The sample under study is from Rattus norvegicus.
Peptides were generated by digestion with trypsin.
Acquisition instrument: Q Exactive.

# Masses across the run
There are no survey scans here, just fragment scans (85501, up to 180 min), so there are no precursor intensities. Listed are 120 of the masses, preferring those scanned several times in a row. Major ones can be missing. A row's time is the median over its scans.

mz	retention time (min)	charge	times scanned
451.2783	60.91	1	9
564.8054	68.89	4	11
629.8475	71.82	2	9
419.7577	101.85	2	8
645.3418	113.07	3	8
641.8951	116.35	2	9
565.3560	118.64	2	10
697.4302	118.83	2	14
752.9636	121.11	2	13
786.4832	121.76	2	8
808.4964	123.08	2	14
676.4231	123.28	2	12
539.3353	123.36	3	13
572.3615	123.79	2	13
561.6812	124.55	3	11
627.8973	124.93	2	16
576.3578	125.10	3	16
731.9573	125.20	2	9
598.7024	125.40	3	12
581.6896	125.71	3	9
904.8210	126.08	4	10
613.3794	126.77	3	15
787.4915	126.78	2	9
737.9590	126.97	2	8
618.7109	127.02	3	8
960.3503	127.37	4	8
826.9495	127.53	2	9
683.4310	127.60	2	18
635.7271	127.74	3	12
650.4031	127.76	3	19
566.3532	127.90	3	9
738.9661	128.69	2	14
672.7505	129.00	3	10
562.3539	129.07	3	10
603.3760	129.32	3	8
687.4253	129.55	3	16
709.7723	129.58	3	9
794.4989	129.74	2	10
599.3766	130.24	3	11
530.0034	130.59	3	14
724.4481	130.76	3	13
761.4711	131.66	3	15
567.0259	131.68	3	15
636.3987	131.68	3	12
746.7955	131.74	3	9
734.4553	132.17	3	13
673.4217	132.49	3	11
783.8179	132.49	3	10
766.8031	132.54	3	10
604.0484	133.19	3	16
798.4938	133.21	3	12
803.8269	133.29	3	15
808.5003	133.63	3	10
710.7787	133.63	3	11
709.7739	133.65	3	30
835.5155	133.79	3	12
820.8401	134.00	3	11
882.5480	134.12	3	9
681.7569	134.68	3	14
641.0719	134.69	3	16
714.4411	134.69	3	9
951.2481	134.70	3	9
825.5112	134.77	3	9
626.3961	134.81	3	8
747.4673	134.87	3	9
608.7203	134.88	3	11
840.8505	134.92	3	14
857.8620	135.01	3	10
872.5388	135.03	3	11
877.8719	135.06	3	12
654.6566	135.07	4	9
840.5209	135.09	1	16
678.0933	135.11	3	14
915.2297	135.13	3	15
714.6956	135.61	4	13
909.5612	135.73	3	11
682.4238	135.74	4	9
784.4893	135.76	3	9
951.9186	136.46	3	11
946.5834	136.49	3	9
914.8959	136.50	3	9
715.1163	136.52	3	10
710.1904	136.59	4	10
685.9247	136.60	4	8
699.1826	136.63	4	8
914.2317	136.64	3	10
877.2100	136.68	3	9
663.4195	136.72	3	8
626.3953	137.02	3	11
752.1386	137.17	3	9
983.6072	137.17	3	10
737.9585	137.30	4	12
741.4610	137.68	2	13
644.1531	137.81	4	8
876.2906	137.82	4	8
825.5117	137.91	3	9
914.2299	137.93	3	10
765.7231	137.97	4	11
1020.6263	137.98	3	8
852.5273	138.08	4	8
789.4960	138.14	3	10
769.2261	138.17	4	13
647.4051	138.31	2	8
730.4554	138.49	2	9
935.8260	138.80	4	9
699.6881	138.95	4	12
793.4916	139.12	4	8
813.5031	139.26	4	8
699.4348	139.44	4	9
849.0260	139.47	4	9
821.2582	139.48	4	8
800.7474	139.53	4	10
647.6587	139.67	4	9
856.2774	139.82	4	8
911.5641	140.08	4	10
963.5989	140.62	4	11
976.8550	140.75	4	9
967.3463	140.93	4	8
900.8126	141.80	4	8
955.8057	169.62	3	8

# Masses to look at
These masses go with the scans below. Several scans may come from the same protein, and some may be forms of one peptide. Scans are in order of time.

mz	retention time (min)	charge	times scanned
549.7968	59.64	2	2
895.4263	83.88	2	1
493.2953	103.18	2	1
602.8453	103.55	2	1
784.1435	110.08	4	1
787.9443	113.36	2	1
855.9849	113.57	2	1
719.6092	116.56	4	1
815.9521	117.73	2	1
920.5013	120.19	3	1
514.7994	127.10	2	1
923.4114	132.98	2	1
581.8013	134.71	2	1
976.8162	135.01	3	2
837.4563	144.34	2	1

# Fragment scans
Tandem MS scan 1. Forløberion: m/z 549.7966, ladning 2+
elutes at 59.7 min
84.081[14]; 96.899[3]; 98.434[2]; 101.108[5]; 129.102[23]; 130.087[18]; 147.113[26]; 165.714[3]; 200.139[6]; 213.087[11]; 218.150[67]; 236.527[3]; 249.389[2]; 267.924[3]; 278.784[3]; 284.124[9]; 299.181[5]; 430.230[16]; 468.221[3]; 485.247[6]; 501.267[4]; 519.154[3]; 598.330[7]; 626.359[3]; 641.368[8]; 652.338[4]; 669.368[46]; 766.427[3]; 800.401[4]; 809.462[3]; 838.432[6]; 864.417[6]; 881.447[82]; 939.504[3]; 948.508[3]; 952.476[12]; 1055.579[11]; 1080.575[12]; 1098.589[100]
Identified fragments:
147.113 → y1
218.150 → y2
430.230 → y4
501.267 → y5
299.181 → b2
485.247 → b4
598.330 → b5
669.368 → b6
766.427 → b7
881.447 → b8
952.476 → b9
129.102 → y1-H2O
130.087 → y1-NH3
200.139 → y2-H2O
468.221 → b4-NH3
652.338 → b6-NH3
864.417 → b8-NH3
1098.589 → precursor
213.087 → internal PD
284.124 → internal APD
84.081 → imm. K-NH3
101.108 → imm. K
Interpretation: (+43.01)-VRGELAPDAK [fairly confident]
Source protein: Galectin-1 (Lgals1, P11762)

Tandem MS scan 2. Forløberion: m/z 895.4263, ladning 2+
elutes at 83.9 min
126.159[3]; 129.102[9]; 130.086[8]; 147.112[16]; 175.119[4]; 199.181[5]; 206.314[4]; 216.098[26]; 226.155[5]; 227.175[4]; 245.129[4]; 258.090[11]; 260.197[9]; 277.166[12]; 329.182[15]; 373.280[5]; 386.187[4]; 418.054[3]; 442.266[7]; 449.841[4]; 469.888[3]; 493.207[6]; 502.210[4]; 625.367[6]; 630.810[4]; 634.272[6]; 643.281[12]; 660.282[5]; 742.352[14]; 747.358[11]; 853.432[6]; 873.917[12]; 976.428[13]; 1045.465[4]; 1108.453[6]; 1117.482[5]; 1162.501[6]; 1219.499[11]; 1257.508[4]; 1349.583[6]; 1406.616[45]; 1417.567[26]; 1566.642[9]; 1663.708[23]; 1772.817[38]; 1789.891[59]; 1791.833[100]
Identified fragments:
147.112 → y1
260.197 → y2
373.280 → y3
643.281 → b5
742.352 → b6
502.210 → b8(2+)
1117.482 → b9
1417.567 → b12
129.102 → y1-H2O
130.086 → y1-NH3
493.207 → b8-H2O(2+)
Interpretation: (+43.01)-DRVNDVC(+57.02)TNGQDLIK [leaning]
Source protein: Spectrin alpha chain, non-erythrocytic 1 (Sptan1, P16086), if the peptide is right

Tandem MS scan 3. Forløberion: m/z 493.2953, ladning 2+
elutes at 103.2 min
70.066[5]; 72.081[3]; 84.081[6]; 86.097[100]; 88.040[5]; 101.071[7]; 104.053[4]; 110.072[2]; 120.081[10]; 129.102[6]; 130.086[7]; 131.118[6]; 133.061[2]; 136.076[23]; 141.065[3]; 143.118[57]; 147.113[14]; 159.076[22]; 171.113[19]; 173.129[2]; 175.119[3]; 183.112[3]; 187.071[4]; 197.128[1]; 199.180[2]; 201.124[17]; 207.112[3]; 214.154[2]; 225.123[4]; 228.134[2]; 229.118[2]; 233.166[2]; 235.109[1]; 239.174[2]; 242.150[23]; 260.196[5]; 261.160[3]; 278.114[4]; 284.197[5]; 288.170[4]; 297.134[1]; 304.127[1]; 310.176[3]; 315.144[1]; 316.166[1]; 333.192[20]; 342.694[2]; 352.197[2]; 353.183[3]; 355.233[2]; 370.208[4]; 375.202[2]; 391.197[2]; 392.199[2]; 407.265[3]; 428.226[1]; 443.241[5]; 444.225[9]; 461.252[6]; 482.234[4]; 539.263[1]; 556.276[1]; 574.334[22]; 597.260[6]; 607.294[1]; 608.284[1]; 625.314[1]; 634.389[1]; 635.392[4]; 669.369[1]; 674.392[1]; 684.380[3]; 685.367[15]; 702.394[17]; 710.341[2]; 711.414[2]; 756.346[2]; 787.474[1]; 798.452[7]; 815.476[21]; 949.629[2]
Identified fragments:
147.113 → y1
333.192 → y2
461.252 → y3
574.334 → y4
702.394 → y5
815.476 → y6
171.113 → b2
284.197 → b3
129.102 → y1-H2O
130.086 → y1-NH3
316.166 → y2-NH3
443.241 → y3-H2O
444.225 → y3-NH3
685.367 → y5-NH3
798.452 → y6-NH3
635.392 → b6-H2O
143.118 → a2
214.154 → internal LQ-CO
242.150 → internal LQ
315.144 → internal QW
355.233 → internal LLQ
370.208 → internal QLQ
428.226 → internal LQW
84.081 → imm. K-NH3
86.097 → imm. L/I
101.071 → imm. Q
Interpretation: GLLQLQWK [confident]
Source protein: Mitochondrial import receptor subunit TOM70 (Tomm70, Q75Q39)

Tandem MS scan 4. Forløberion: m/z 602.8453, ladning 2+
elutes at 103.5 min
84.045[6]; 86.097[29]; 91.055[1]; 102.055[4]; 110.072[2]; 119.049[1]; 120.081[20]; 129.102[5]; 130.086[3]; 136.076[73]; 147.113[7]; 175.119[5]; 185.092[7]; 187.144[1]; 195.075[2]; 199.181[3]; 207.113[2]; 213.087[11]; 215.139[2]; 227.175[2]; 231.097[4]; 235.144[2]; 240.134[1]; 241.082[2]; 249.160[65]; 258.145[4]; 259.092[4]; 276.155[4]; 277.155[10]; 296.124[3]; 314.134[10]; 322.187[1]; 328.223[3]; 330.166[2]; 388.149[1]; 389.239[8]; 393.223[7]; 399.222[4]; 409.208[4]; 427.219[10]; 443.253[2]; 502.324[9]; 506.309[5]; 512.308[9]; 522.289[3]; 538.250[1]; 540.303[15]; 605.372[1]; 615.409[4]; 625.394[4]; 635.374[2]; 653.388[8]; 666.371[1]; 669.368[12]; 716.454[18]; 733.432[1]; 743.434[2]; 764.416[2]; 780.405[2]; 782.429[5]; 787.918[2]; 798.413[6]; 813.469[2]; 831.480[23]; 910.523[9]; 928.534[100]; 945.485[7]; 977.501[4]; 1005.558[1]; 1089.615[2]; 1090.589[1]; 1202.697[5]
Identified fragments:
147.113 → y1
276.155 → y2
389.239 → y3
502.324 → y4
615.409 → y5
716.454 → y6
831.480 → y7
928.534 → y8
277.155 → b2
129.102 → y1-H2O
130.086 → y1-NH3
258.145 → y2-H2O
813.469 → y7-H2O
910.523 → y8-H2O
512.308 → y9-H2O(2+)
249.160 → a2
185.092 → internal PD-CO
187.144 → internal TL-CO
199.181 → internal LL-CO
213.087 → internal PD
215.139 → internal TL
227.175 → internal LL
296.124 → internal PDT-H2O
314.134 → internal PDT
328.223 → internal TLL
330.166 → internal DTL
427.219 → internal LPDT
443.253 → internal DTLL
540.303 → internal PDTLL
653.388 → internal PDTLLL
84.045 → imm. E-H2O
86.097 → imm. L/I
102.055 → imm. E
136.076 → imm. Y
Interpretation: YLPDTLLLEK [confident]
Source protein: Catechol O-methyltransferase (Comt, P22734)
Apparently also in the isolation window: EEFEYIAFR, charge 2, m/z 602.29; its peaks: y1 175.119, b2 259.092, y2 322.187, y3 393.223, y4 506.309, y5 669.368, y6 798.413, y7 945.485

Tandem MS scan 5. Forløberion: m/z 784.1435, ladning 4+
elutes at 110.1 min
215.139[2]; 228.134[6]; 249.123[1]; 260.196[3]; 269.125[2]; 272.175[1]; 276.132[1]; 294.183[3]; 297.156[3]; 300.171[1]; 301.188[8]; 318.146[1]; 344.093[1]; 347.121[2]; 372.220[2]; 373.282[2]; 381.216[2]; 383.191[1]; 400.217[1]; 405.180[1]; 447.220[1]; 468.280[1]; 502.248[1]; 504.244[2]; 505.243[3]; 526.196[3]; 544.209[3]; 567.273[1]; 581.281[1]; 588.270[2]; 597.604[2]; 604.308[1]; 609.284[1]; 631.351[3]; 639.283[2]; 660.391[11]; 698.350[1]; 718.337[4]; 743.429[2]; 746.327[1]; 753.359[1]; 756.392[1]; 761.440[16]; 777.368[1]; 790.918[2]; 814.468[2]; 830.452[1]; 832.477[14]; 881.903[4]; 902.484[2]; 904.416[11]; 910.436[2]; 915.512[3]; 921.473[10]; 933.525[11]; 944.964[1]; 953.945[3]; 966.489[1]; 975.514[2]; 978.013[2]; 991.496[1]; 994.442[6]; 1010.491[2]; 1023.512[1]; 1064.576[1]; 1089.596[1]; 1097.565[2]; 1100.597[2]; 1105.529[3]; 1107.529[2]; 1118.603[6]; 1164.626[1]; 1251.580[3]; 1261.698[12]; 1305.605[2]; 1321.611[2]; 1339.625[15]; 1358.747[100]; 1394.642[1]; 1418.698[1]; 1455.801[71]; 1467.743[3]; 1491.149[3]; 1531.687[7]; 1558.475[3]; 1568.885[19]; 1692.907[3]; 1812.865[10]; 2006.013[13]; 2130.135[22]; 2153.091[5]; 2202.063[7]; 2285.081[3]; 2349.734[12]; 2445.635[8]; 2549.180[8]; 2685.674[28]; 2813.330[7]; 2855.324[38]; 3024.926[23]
Identified fragments:
743.429 → y6
372.220 → y6(2+)
830.452 → y7
1064.576 → y9
698.350 → y12(2+)
1692.907 → y15
2006.013 → y18
2153.091 → y19
505.243 → b5
966.489 → b18(2+)
910.436 → b25(3+)
902.484 → y16-NH3(2+)
1107.529 → b20-H2O(2+)
2285.081 → b21-H2O
Interpretation: AGTFQAFEQFGQQLLAHGHYASPEIKEK isolated at M+1 [tentative]
Source protein: Spectrin alpha chain, non-erythrocytic 1 (Sptan1, P16086), if the peptide is right

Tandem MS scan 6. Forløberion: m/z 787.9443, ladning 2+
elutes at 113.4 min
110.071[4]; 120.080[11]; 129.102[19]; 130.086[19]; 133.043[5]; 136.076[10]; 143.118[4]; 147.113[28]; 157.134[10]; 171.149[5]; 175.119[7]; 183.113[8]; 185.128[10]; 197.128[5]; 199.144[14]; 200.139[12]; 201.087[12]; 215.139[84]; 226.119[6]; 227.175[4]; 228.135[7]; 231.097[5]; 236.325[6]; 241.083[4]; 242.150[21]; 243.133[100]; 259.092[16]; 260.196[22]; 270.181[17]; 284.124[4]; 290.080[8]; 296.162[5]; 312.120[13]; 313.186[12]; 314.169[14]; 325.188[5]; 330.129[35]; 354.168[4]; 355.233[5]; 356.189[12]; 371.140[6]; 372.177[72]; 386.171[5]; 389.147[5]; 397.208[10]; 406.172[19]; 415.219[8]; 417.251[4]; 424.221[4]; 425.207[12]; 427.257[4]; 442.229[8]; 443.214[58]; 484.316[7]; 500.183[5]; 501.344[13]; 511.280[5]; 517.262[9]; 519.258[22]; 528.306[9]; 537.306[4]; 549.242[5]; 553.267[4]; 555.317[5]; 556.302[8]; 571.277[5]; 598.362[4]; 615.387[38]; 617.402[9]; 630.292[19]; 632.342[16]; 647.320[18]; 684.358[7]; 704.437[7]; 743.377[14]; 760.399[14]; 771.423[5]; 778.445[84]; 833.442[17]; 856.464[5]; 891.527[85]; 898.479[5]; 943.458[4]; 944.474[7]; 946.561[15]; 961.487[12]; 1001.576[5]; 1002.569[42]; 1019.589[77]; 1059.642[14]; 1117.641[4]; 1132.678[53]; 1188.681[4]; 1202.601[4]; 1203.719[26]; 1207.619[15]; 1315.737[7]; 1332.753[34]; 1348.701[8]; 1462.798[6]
Identified fragments:
147.113 → y1
260.196 → y2
501.344 → y4
615.387 → y5
778.445 → y6
891.527 → y7
1019.589 → y8
1132.678 → y9
1203.719 → y10
1332.753 → y11
243.133 → b2
372.177 → b3
443.214 → b4
556.302 → b5
684.358 → b6
1202.601 → b10
129.102 → y1-H2O
130.086 → y1-NH3
484.316 → y4-NH3
598.362 → y5-NH3
1002.569 → y8-NH3
1315.737 → y11-NH3
354.168 → b3-H2O
425.207 → b4-H2O
215.139 → a2
415.219 → a4
528.306 → a5
157.134 → internal AL-CO
185.128 → internal AL
201.087 → internal EA
227.175 → internal II
231.097 → internal EE-CO
241.083 → internal EE-H2O
242.150 → internal LQ
259.092 → internal EE
296.162 → internal EAL-H2O
312.120 → internal EEA-H2O
313.186 → internal ALQ
314.169 → internal EAL
330.129 → internal EEA
355.233 → internal LQL
406.172 → internal YNQ
442.229 → internal EALQ
519.258 → internal QLYN
136.076 → imm. Y
Interpretation: IEEALQLYNQIIK [confident]
Source protein: Signal recognition particle subunit SRP72 (rCG_57035, A6JCW4)

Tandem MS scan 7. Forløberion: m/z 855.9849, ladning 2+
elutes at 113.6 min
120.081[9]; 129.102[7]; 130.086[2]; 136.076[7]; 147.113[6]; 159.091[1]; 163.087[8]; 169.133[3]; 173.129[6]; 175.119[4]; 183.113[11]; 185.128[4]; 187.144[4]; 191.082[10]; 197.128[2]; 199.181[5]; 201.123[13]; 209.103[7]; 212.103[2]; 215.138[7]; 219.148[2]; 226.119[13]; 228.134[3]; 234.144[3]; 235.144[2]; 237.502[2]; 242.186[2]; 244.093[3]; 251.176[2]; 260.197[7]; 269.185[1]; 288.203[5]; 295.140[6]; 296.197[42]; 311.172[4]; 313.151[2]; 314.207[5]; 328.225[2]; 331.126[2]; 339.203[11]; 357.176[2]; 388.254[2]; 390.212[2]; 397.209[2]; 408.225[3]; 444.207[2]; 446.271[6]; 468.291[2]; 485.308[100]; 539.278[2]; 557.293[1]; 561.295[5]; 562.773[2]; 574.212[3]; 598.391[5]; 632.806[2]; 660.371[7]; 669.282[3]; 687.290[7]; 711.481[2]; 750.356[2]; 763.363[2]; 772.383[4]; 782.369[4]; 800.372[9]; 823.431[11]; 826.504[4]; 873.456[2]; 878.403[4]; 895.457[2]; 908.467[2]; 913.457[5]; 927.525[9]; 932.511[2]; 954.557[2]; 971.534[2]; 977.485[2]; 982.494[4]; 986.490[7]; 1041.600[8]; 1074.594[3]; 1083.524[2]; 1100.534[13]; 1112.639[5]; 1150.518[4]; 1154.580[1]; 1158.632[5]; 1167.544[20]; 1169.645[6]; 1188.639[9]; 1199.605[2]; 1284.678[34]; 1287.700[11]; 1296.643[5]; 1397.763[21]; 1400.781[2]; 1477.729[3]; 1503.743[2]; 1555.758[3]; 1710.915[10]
Identified fragments:
147.113 → y1
260.197 → y2
388.254 → y3
485.308 → y4
598.391 → y5
711.481 → y6
826.504 → y7
954.557 → y8
1041.600 → y9
1112.639 → y10
1169.645 → y11
1284.678 → y12
1397.763 → y13
201.123 → b2
314.207 → b3
129.102 → y1-H2O
130.086 → y1-NH3
242.186 → y2-H2O
183.113 → b2-H2O
296.197 → b3-H2O
982.494 → b10-H2O
173.129 → a2
187.144 → internal TI-CO
197.128 → internal TI-H2O
215.138 → internal TI
226.119 → internal PQ
244.093 → internal QD
328.225 → internal TIL
331.126 → internal SQD
339.203 → internal IPQ
357.176 → internal QDL
444.207 → internal SQDL
Interpretation: VTILN(+0.98)GASQDLIPQLK [confident]
Source protein: Catechol O-methyltransferase (Comt, P22734)

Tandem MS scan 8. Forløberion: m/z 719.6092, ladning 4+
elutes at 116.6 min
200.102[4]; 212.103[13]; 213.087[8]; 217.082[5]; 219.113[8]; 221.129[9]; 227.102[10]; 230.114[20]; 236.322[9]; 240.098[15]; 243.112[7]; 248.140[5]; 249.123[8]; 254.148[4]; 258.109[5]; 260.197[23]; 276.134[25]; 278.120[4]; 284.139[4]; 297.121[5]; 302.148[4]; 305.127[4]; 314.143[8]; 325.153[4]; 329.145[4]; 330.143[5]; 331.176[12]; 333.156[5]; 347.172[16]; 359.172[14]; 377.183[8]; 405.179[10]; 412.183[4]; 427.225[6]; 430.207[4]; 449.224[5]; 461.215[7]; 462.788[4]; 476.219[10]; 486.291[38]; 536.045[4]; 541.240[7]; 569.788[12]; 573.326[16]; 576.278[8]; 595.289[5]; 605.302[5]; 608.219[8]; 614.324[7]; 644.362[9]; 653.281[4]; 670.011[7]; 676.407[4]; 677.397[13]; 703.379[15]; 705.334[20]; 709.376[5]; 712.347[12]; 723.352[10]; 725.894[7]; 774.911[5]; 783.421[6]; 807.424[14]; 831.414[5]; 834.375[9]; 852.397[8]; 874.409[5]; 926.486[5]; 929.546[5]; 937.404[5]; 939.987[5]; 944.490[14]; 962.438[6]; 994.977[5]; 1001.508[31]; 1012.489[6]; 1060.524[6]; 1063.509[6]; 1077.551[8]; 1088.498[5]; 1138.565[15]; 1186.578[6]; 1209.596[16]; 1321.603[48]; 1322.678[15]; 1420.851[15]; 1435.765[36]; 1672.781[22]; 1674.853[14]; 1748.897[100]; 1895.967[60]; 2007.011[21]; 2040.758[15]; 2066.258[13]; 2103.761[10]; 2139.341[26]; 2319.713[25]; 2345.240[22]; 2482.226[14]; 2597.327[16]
Identified fragments:
260.197 → y2
486.291 → y4
573.326 → y5
644.362 → y6
807.424 → y7
944.490 → y8
1001.508 → y9
1138.565 → y10
569.788 → y10(2+)
1209.596 → y11
605.302 → y11(2+)
1322.678 → y12
1435.765 → y13
1748.897 → y16
1895.967 → y17
230.114 → b3
377.183 → b4
576.278 → b6
723.352 → b7
852.397 → b8
926.486 → y8-H2O
709.376 → y13-H2O(2+)
1674.853 → y15-NH3
939.987 → y17-NH3(2+)
2007.011 → y18-NH3
2482.226 → y22-NH3
212.103 → b3-H2O
359.172 → b4-H2O
705.334 → b7-H2O
834.375 → b8-H2O
962.438 → b9-H2O
1186.578 → b22-H2O(2+)
200.102 → internal QA
219.113 → internal AF
221.129 → internal TF-CO
227.102 → internal PE
240.098 → internal EQ-H2O
248.140 → internal FQ-CO
249.123 → internal TF
258.109 → internal EQ
276.134 → internal FQ
333.156 → internal QFG
347.172 → internal FQA
405.179 → internal FEQ
461.215 → internal QFGQ
Interpretation: AGTFQAFEQFGQQLLAHGHYASPEIK [confident]
Source protein: Spectrin alpha chain, non-erythrocytic 1 (Sptan1, P16086)

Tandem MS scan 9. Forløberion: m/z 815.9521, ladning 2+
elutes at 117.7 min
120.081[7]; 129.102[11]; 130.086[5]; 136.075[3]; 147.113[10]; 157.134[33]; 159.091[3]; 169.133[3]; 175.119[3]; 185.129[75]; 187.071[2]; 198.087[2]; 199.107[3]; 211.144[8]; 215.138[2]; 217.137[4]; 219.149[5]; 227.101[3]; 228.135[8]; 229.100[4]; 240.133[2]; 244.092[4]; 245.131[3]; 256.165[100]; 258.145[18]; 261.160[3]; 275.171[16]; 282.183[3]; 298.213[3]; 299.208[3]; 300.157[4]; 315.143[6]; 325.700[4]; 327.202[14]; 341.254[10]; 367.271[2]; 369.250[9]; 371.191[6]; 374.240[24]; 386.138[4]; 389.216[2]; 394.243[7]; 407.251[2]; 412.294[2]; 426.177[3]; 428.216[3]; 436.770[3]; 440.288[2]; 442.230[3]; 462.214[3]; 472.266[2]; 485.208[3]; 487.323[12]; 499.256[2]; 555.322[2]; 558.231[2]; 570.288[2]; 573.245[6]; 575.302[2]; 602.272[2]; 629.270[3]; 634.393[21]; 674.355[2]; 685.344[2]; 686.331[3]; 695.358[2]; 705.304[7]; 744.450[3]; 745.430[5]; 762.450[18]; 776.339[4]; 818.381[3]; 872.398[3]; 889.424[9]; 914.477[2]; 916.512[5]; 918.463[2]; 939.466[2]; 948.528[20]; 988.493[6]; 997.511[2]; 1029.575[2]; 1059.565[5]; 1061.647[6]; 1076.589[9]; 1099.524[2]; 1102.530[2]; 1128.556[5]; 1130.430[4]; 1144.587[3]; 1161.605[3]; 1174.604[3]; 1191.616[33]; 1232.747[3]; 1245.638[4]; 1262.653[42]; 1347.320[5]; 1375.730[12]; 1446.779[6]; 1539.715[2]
Identified fragments:
147.113 → y1
275.171 → y2
374.240 → y3
487.323 → y4
634.393 → y5
762.450 → y6
948.528 → y7
1076.589 → y8
1191.616 → y9
1262.653 → y10
1375.730 → y11
1446.779 → y12
185.129 → b2
256.165 → b3
369.250 → b4
440.288 → b5
997.511 → b9
1144.587 → b10
129.102 → y1-H2O
130.086 → y1-NH3
258.145 → y2-NH3
745.430 → y6-NH3
1059.565 → y8-NH3
1174.604 → y9-NH3
1245.638 → y10-NH3
157.134 → a2
341.254 → a4
412.294 → a5
187.071 → internal AD
228.135 → internal VQ
244.092 → internal DQ
261.160 → internal FL
300.157 → internal LAD
315.143 → internal QW
327.202 → internal AALA
371.191 → internal ALAD
389.216 → internal QFL
428.216 → internal LADQ
462.214 → internal WQF
558.231 → internal DQWQ
575.302 → internal WQFL
120.081 → imm. F
159.091 → imm. W
Interpretation: LAALADQWQFLVQK [confident]
Source protein: Spectrin alpha chain, non-erythrocytic 1 (Sptan1, P16086)

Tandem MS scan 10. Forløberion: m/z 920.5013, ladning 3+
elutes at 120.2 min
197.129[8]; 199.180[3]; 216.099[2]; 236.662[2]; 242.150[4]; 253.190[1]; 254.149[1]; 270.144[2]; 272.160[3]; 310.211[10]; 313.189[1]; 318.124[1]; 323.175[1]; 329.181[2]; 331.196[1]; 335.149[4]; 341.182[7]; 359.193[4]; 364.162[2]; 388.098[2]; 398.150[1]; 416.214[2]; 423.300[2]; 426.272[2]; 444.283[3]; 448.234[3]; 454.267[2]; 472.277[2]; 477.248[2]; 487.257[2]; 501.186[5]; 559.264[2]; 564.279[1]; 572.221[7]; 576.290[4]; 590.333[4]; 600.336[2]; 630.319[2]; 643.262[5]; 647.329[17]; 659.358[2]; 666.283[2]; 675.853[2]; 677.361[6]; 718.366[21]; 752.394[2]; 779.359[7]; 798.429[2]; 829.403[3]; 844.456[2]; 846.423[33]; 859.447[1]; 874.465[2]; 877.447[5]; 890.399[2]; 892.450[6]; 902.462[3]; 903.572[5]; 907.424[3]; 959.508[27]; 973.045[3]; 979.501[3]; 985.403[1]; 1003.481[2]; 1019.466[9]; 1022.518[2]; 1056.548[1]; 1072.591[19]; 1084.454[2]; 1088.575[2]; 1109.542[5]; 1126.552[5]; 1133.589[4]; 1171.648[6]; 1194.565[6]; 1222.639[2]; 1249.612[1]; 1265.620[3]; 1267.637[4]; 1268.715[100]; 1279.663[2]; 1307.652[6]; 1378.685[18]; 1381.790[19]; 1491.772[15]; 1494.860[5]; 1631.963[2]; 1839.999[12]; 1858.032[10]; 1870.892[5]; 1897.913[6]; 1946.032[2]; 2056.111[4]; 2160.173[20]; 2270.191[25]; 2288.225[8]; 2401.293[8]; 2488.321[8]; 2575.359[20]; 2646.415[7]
Identified fragments:
335.149 → y2
448.234 → y3
576.290 → y4
647.329 → y5
718.366 → y6
846.423 → y7
959.508 → y8
1072.591 → y9
1171.648 → y10
1268.715 → y11
1381.790 → y12
1494.860 → y13
1631.963 → y14
1858.032 → y16
973.045 → y17(2+)
2160.173 → y19
2288.225 → y20
2401.293 → y21
2488.321 → y22
2575.359 → y23
2646.415 → y24
272.160 → b3
359.193 → b4
472.277 → b5
600.336 → b6
902.462 → b9
1265.620 → b12
1378.685 → b13
1491.772 → b14
844.456 → b16(2+)
318.124 → y2-NH3
559.264 → y4-NH3
829.403 → y7-NH3
1839.999 → y16-H2O
2056.111 → y18-NH3
2270.191 → y20-H2O
1279.663 → y23-NH3(2+)
254.149 → b3-H2O
341.182 → b4-H2O
454.267 → b5-H2O
331.196 → a4
444.283 → a5
874.465 → a9
197.129 → internal PV
216.099 → internal QS
242.150 → internal LQ
310.211 → internal LPV
313.189 → internal IQA
329.181 → internal SLQ
364.162 → internal PEH
416.214 → internal SSLQ
426.272 → internal LIQA
477.248 → internal PEHL
590.333 → internal PEHLL
Interpretation: IASSLQSQSPEHLLPVLIQAAQLC(+57.02)R [confident]
Source protein: Signal recognition particle subunit SRP72 (rCG_57035, A6JCW4)

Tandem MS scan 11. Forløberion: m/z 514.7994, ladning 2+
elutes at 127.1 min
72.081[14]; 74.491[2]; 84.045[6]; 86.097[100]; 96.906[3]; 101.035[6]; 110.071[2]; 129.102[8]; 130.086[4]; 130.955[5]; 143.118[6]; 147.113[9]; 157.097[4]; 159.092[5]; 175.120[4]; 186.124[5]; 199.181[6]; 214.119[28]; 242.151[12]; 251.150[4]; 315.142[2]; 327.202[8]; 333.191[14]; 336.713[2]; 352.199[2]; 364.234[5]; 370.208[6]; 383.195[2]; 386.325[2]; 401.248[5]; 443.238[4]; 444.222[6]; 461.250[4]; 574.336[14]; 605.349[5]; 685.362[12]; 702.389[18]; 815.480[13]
Against scan 3, this peptide measures about 43.01 Da heavier. Shared peaks include that scan's y1, y2, y3, y4, y5 and y6. Moved by the same mass: scan 3's b2 to 214.119, b3 to 327.202.
Identified fragments:
147.113 → y1
333.191 → y2
461.250 → y3
574.336 → y4
702.389 → y5
815.480 → y6
101.035 → b1
214.119 → b2
327.202 → b3
129.102 → y1-H2O
130.086 → y1-NH3
443.238 → y3-H2O
444.222 → y3-NH3
685.362 → y5-NH3
186.124 → a2
242.151 → internal LQ
370.208 → internal QLQ
84.045 → imm. Q-NH3
86.097 → imm. L/I
159.092 → imm. W
Interpretation: (+43.01)-GLLQLQWK [fairly confident]
Source protein: Mitochondrial import receptor subunit TOM70 (Tomm70, Q75Q39)

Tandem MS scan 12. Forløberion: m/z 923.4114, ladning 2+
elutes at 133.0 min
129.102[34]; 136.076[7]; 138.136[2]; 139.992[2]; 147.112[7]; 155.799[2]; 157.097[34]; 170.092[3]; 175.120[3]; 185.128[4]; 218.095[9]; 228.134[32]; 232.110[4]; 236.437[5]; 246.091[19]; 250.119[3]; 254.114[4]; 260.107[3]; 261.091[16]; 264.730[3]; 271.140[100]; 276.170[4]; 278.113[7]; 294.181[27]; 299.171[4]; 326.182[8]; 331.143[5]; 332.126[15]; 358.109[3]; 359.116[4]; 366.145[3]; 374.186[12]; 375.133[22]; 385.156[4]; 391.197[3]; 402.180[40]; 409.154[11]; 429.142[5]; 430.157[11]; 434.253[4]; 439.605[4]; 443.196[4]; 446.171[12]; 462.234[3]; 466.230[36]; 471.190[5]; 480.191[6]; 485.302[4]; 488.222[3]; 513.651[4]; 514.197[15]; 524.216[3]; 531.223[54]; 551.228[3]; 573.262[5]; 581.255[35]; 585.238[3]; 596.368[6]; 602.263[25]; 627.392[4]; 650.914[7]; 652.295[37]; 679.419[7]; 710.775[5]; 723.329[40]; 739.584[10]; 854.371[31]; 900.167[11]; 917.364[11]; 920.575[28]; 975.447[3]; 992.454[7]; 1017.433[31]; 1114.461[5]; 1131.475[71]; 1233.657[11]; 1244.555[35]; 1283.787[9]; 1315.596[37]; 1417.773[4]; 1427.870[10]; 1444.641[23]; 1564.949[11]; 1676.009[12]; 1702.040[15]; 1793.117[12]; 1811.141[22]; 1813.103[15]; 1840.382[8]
Identified fragments:
147.112 → y1
294.181 → y2
466.230 → y4
581.255 → y5
652.295 → y6
723.329 → y7
854.371 → y8
1017.433 → y9
1131.475 → y10
1244.555 → y11
1315.596 → y12
1444.641 → y13
157.097 → b1
271.140 → b2
402.180 → b3
531.223 → b4
602.263 → b5
992.454 → b8
276.170 → y2-H2O
391.197 → y3-H2O
254.114 → b2-NH3
385.156 → b3-NH3
514.197 → b4-NH3
585.238 → b5-NH3
129.102 → a1
374.186 → a3
185.128 → internal AI
218.095 → internal NM-CO
228.134 → internal IN
246.091 → internal NM
250.119 → internal NY-CO
261.091 → internal ME
278.113 → internal NY
299.171 → internal AIN
332.126 → internal MEA
366.145 → internal YMA
375.133 → internal NME
409.154 → internal NYM
446.171 → internal NMEA
462.234 → internal AINY
480.191 → internal NYMA
136.076 → imm. Y
Interpretation: (+43.01)-LNMEAINYMAADGDFK [fairly confident]
Source protein: Galectin-1 (Lgals1, P11762)

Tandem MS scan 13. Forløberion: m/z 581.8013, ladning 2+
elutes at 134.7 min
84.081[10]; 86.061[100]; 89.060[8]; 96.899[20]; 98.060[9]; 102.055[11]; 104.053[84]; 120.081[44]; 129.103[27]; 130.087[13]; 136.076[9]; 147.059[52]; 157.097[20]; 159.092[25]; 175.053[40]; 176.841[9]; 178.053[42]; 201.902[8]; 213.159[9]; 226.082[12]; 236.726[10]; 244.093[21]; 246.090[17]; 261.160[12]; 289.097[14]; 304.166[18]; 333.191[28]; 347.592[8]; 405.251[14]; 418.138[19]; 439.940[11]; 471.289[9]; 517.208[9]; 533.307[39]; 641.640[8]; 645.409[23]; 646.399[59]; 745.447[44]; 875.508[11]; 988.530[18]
Identified fragments:
333.191 → y2
533.307 → y4
646.399 → y5
745.447 → y6
988.530 → y8
175.053 → b1
289.097 → b2
418.138 → b3
517.208 → b4
129.103 → y1-H2O
130.087 → y1-NH3
147.059 → a1
213.159 → internal VI
226.082 → internal NE-H2O
244.093 → internal NE
84.081 → imm. K-NH3
102.055 → imm. E
104.053 → imm. M
159.092 → imm. W
Interpretation: (+43.01)-MNEVISLWK [fairly confident]
Source protein: Spectrin alpha chain, non-erythrocytic 1 (Sptan1, P16086)

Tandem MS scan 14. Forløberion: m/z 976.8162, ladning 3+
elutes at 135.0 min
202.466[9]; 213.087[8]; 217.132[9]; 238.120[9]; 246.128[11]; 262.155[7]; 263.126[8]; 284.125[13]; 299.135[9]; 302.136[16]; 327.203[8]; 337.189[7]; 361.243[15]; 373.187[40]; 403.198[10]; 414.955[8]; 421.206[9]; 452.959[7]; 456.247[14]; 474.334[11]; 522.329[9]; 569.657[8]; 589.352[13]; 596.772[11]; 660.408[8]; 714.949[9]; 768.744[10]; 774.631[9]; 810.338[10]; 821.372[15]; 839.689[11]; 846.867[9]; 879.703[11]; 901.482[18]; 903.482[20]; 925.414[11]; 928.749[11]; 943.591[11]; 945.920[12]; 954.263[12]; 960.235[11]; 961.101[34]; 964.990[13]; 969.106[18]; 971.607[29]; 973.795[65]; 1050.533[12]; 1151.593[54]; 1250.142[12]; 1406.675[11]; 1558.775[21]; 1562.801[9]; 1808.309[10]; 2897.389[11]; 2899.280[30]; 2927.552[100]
Identified fragments:
361.243 → y3
474.334 → y4
589.352 → y5
903.482 → y8
1050.533 → y9
1151.593 → y10
302.136 → b3
821.372 → b7
1406.675 → y12-H2O
213.087 → b2-H2O
284.125 → b3-H2O
373.187 → internal PFQ
456.247 → internal PGSIT
Interpretation: ETAFPFQPGSITEVC(+57.02)ITFDQADLTIK [fairly confident]
Source protein: Galectin-1 (Lgals1, P11762)

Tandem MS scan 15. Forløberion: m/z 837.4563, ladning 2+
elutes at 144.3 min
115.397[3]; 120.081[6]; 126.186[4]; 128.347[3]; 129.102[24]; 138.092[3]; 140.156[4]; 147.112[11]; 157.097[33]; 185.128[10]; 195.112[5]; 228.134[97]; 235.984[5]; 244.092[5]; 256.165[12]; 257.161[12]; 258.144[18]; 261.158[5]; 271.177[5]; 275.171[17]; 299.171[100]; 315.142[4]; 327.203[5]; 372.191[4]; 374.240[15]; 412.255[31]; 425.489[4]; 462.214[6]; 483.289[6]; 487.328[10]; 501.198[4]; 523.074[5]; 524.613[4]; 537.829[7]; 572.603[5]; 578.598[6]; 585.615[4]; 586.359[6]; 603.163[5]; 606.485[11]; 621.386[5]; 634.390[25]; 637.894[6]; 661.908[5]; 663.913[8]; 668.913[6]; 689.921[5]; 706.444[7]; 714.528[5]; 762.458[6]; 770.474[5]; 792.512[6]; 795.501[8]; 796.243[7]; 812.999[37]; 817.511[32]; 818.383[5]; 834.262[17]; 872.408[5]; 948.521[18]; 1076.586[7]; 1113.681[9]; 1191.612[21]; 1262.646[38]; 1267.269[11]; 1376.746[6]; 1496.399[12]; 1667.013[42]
Against scan 9, this peptide measures about 43.01 Da heavier. Recurring here: that scan's y3, y4, y5, y6, y7, y8, y9 and y10. Moved by the same mass: that scan's b2 to 228.134, b3 to 299.171, b4 to 412.255, b5 to 483.289.
Identified fragments:
147.112 → y1
275.171 → y2
374.240 → y3
487.328 → y4
634.390 → y5
762.458 → y6
948.521 → y7
1076.586 → y8
1191.612 → y9
1262.646 → y10
157.097 → b1
228.134 → b2
299.171 → b3
412.255 → b4
483.289 → b5
257.161 → y2-H2O
258.144 → y2-NH3
129.102 → a1
271.177 → a3
185.128 → internal AL
244.092 → internal DQ
256.165 → internal AAL
261.158 → internal FL
315.142 → internal QW
327.203 → internal AALA
462.214 → internal WQF
120.081 → imm. F
Interpretation: (+43.01)-LAALADQWQFLVQK [fairly confident]
Source protein: Spectrin alpha chain, non-erythrocytic 1 (Sptan1, P16086)

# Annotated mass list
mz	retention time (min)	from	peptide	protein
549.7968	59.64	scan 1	(+43.01)-VRGELAPDAK	Lgals1
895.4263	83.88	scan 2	(+43.01)-DRVNDVC(+57.02)TNGQDLIK (uncertain)	Sptan1, if the peptide is right
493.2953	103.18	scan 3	GLLQLQWK	Tomm70
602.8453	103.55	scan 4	YLPDTLLLEK	Comt
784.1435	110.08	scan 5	AGTFQAFEQFGQQLLAHGHYASPEIKEK isolated at M+1 (uncertain)	Sptan1, if the peptide is right
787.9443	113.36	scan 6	IEEALQLYNQIIK	Signal recognition particle subunit SRP72 (A6JCW4)
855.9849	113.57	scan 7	VTILN(+0.98)GASQDLIPQLK	Comt
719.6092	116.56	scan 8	AGTFQAFEQFGQQLLAHGHYASPEIK	Sptan1
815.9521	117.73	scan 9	LAALADQWQFLVQK	Sptan1
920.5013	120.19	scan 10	IASSLQSQSPEHLLPVLIQAAQLC(+57.02)R	Signal recognition particle subunit SRP72 (A6JCW4)
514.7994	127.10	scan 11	(+43.01)-GLLQLQWK	Tomm70
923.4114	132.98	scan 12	(+43.01)-LNMEAINYMAADGDFK	Lgals1
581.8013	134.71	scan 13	(+43.01)-MNEVISLWK	Sptan1
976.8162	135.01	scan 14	ETAFPFQPGSITEVC(+57.02)ITFDQADLTIK	Lgals1
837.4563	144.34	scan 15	(+43.01)-LAALADQWQFLVQK	Sptan1

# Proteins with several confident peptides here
- Scans 1, 12 and 14: 3 peptides of Galectin-1 (Lgals1, P11762). These scans cover residues 20-29, 75-100 and 113-128 of its 135 residues.
- Scans 4 and 7: 2 peptides of Catechol O-methyltransferase (Comt, P22734). These scans cover residues 155-170 and 190-199 of its 264 residues.
- Scans 6 and 10: 2 peptides of Signal recognition particle subunit SRP72 (rCG_57035, A6JCW4). These scans cover residues 261-273 and 345-369 of its 728 residues.
- Scans 8, 9, 13 and 15: 3 peptides of Spectrin alpha chain, non-erythrocytic 1 (Sptan1, P16086). These scans cover residues 653-661, 1392-1417 and 1633-1646 of its 2472 residues. Scans 2 and 5 may belong here too.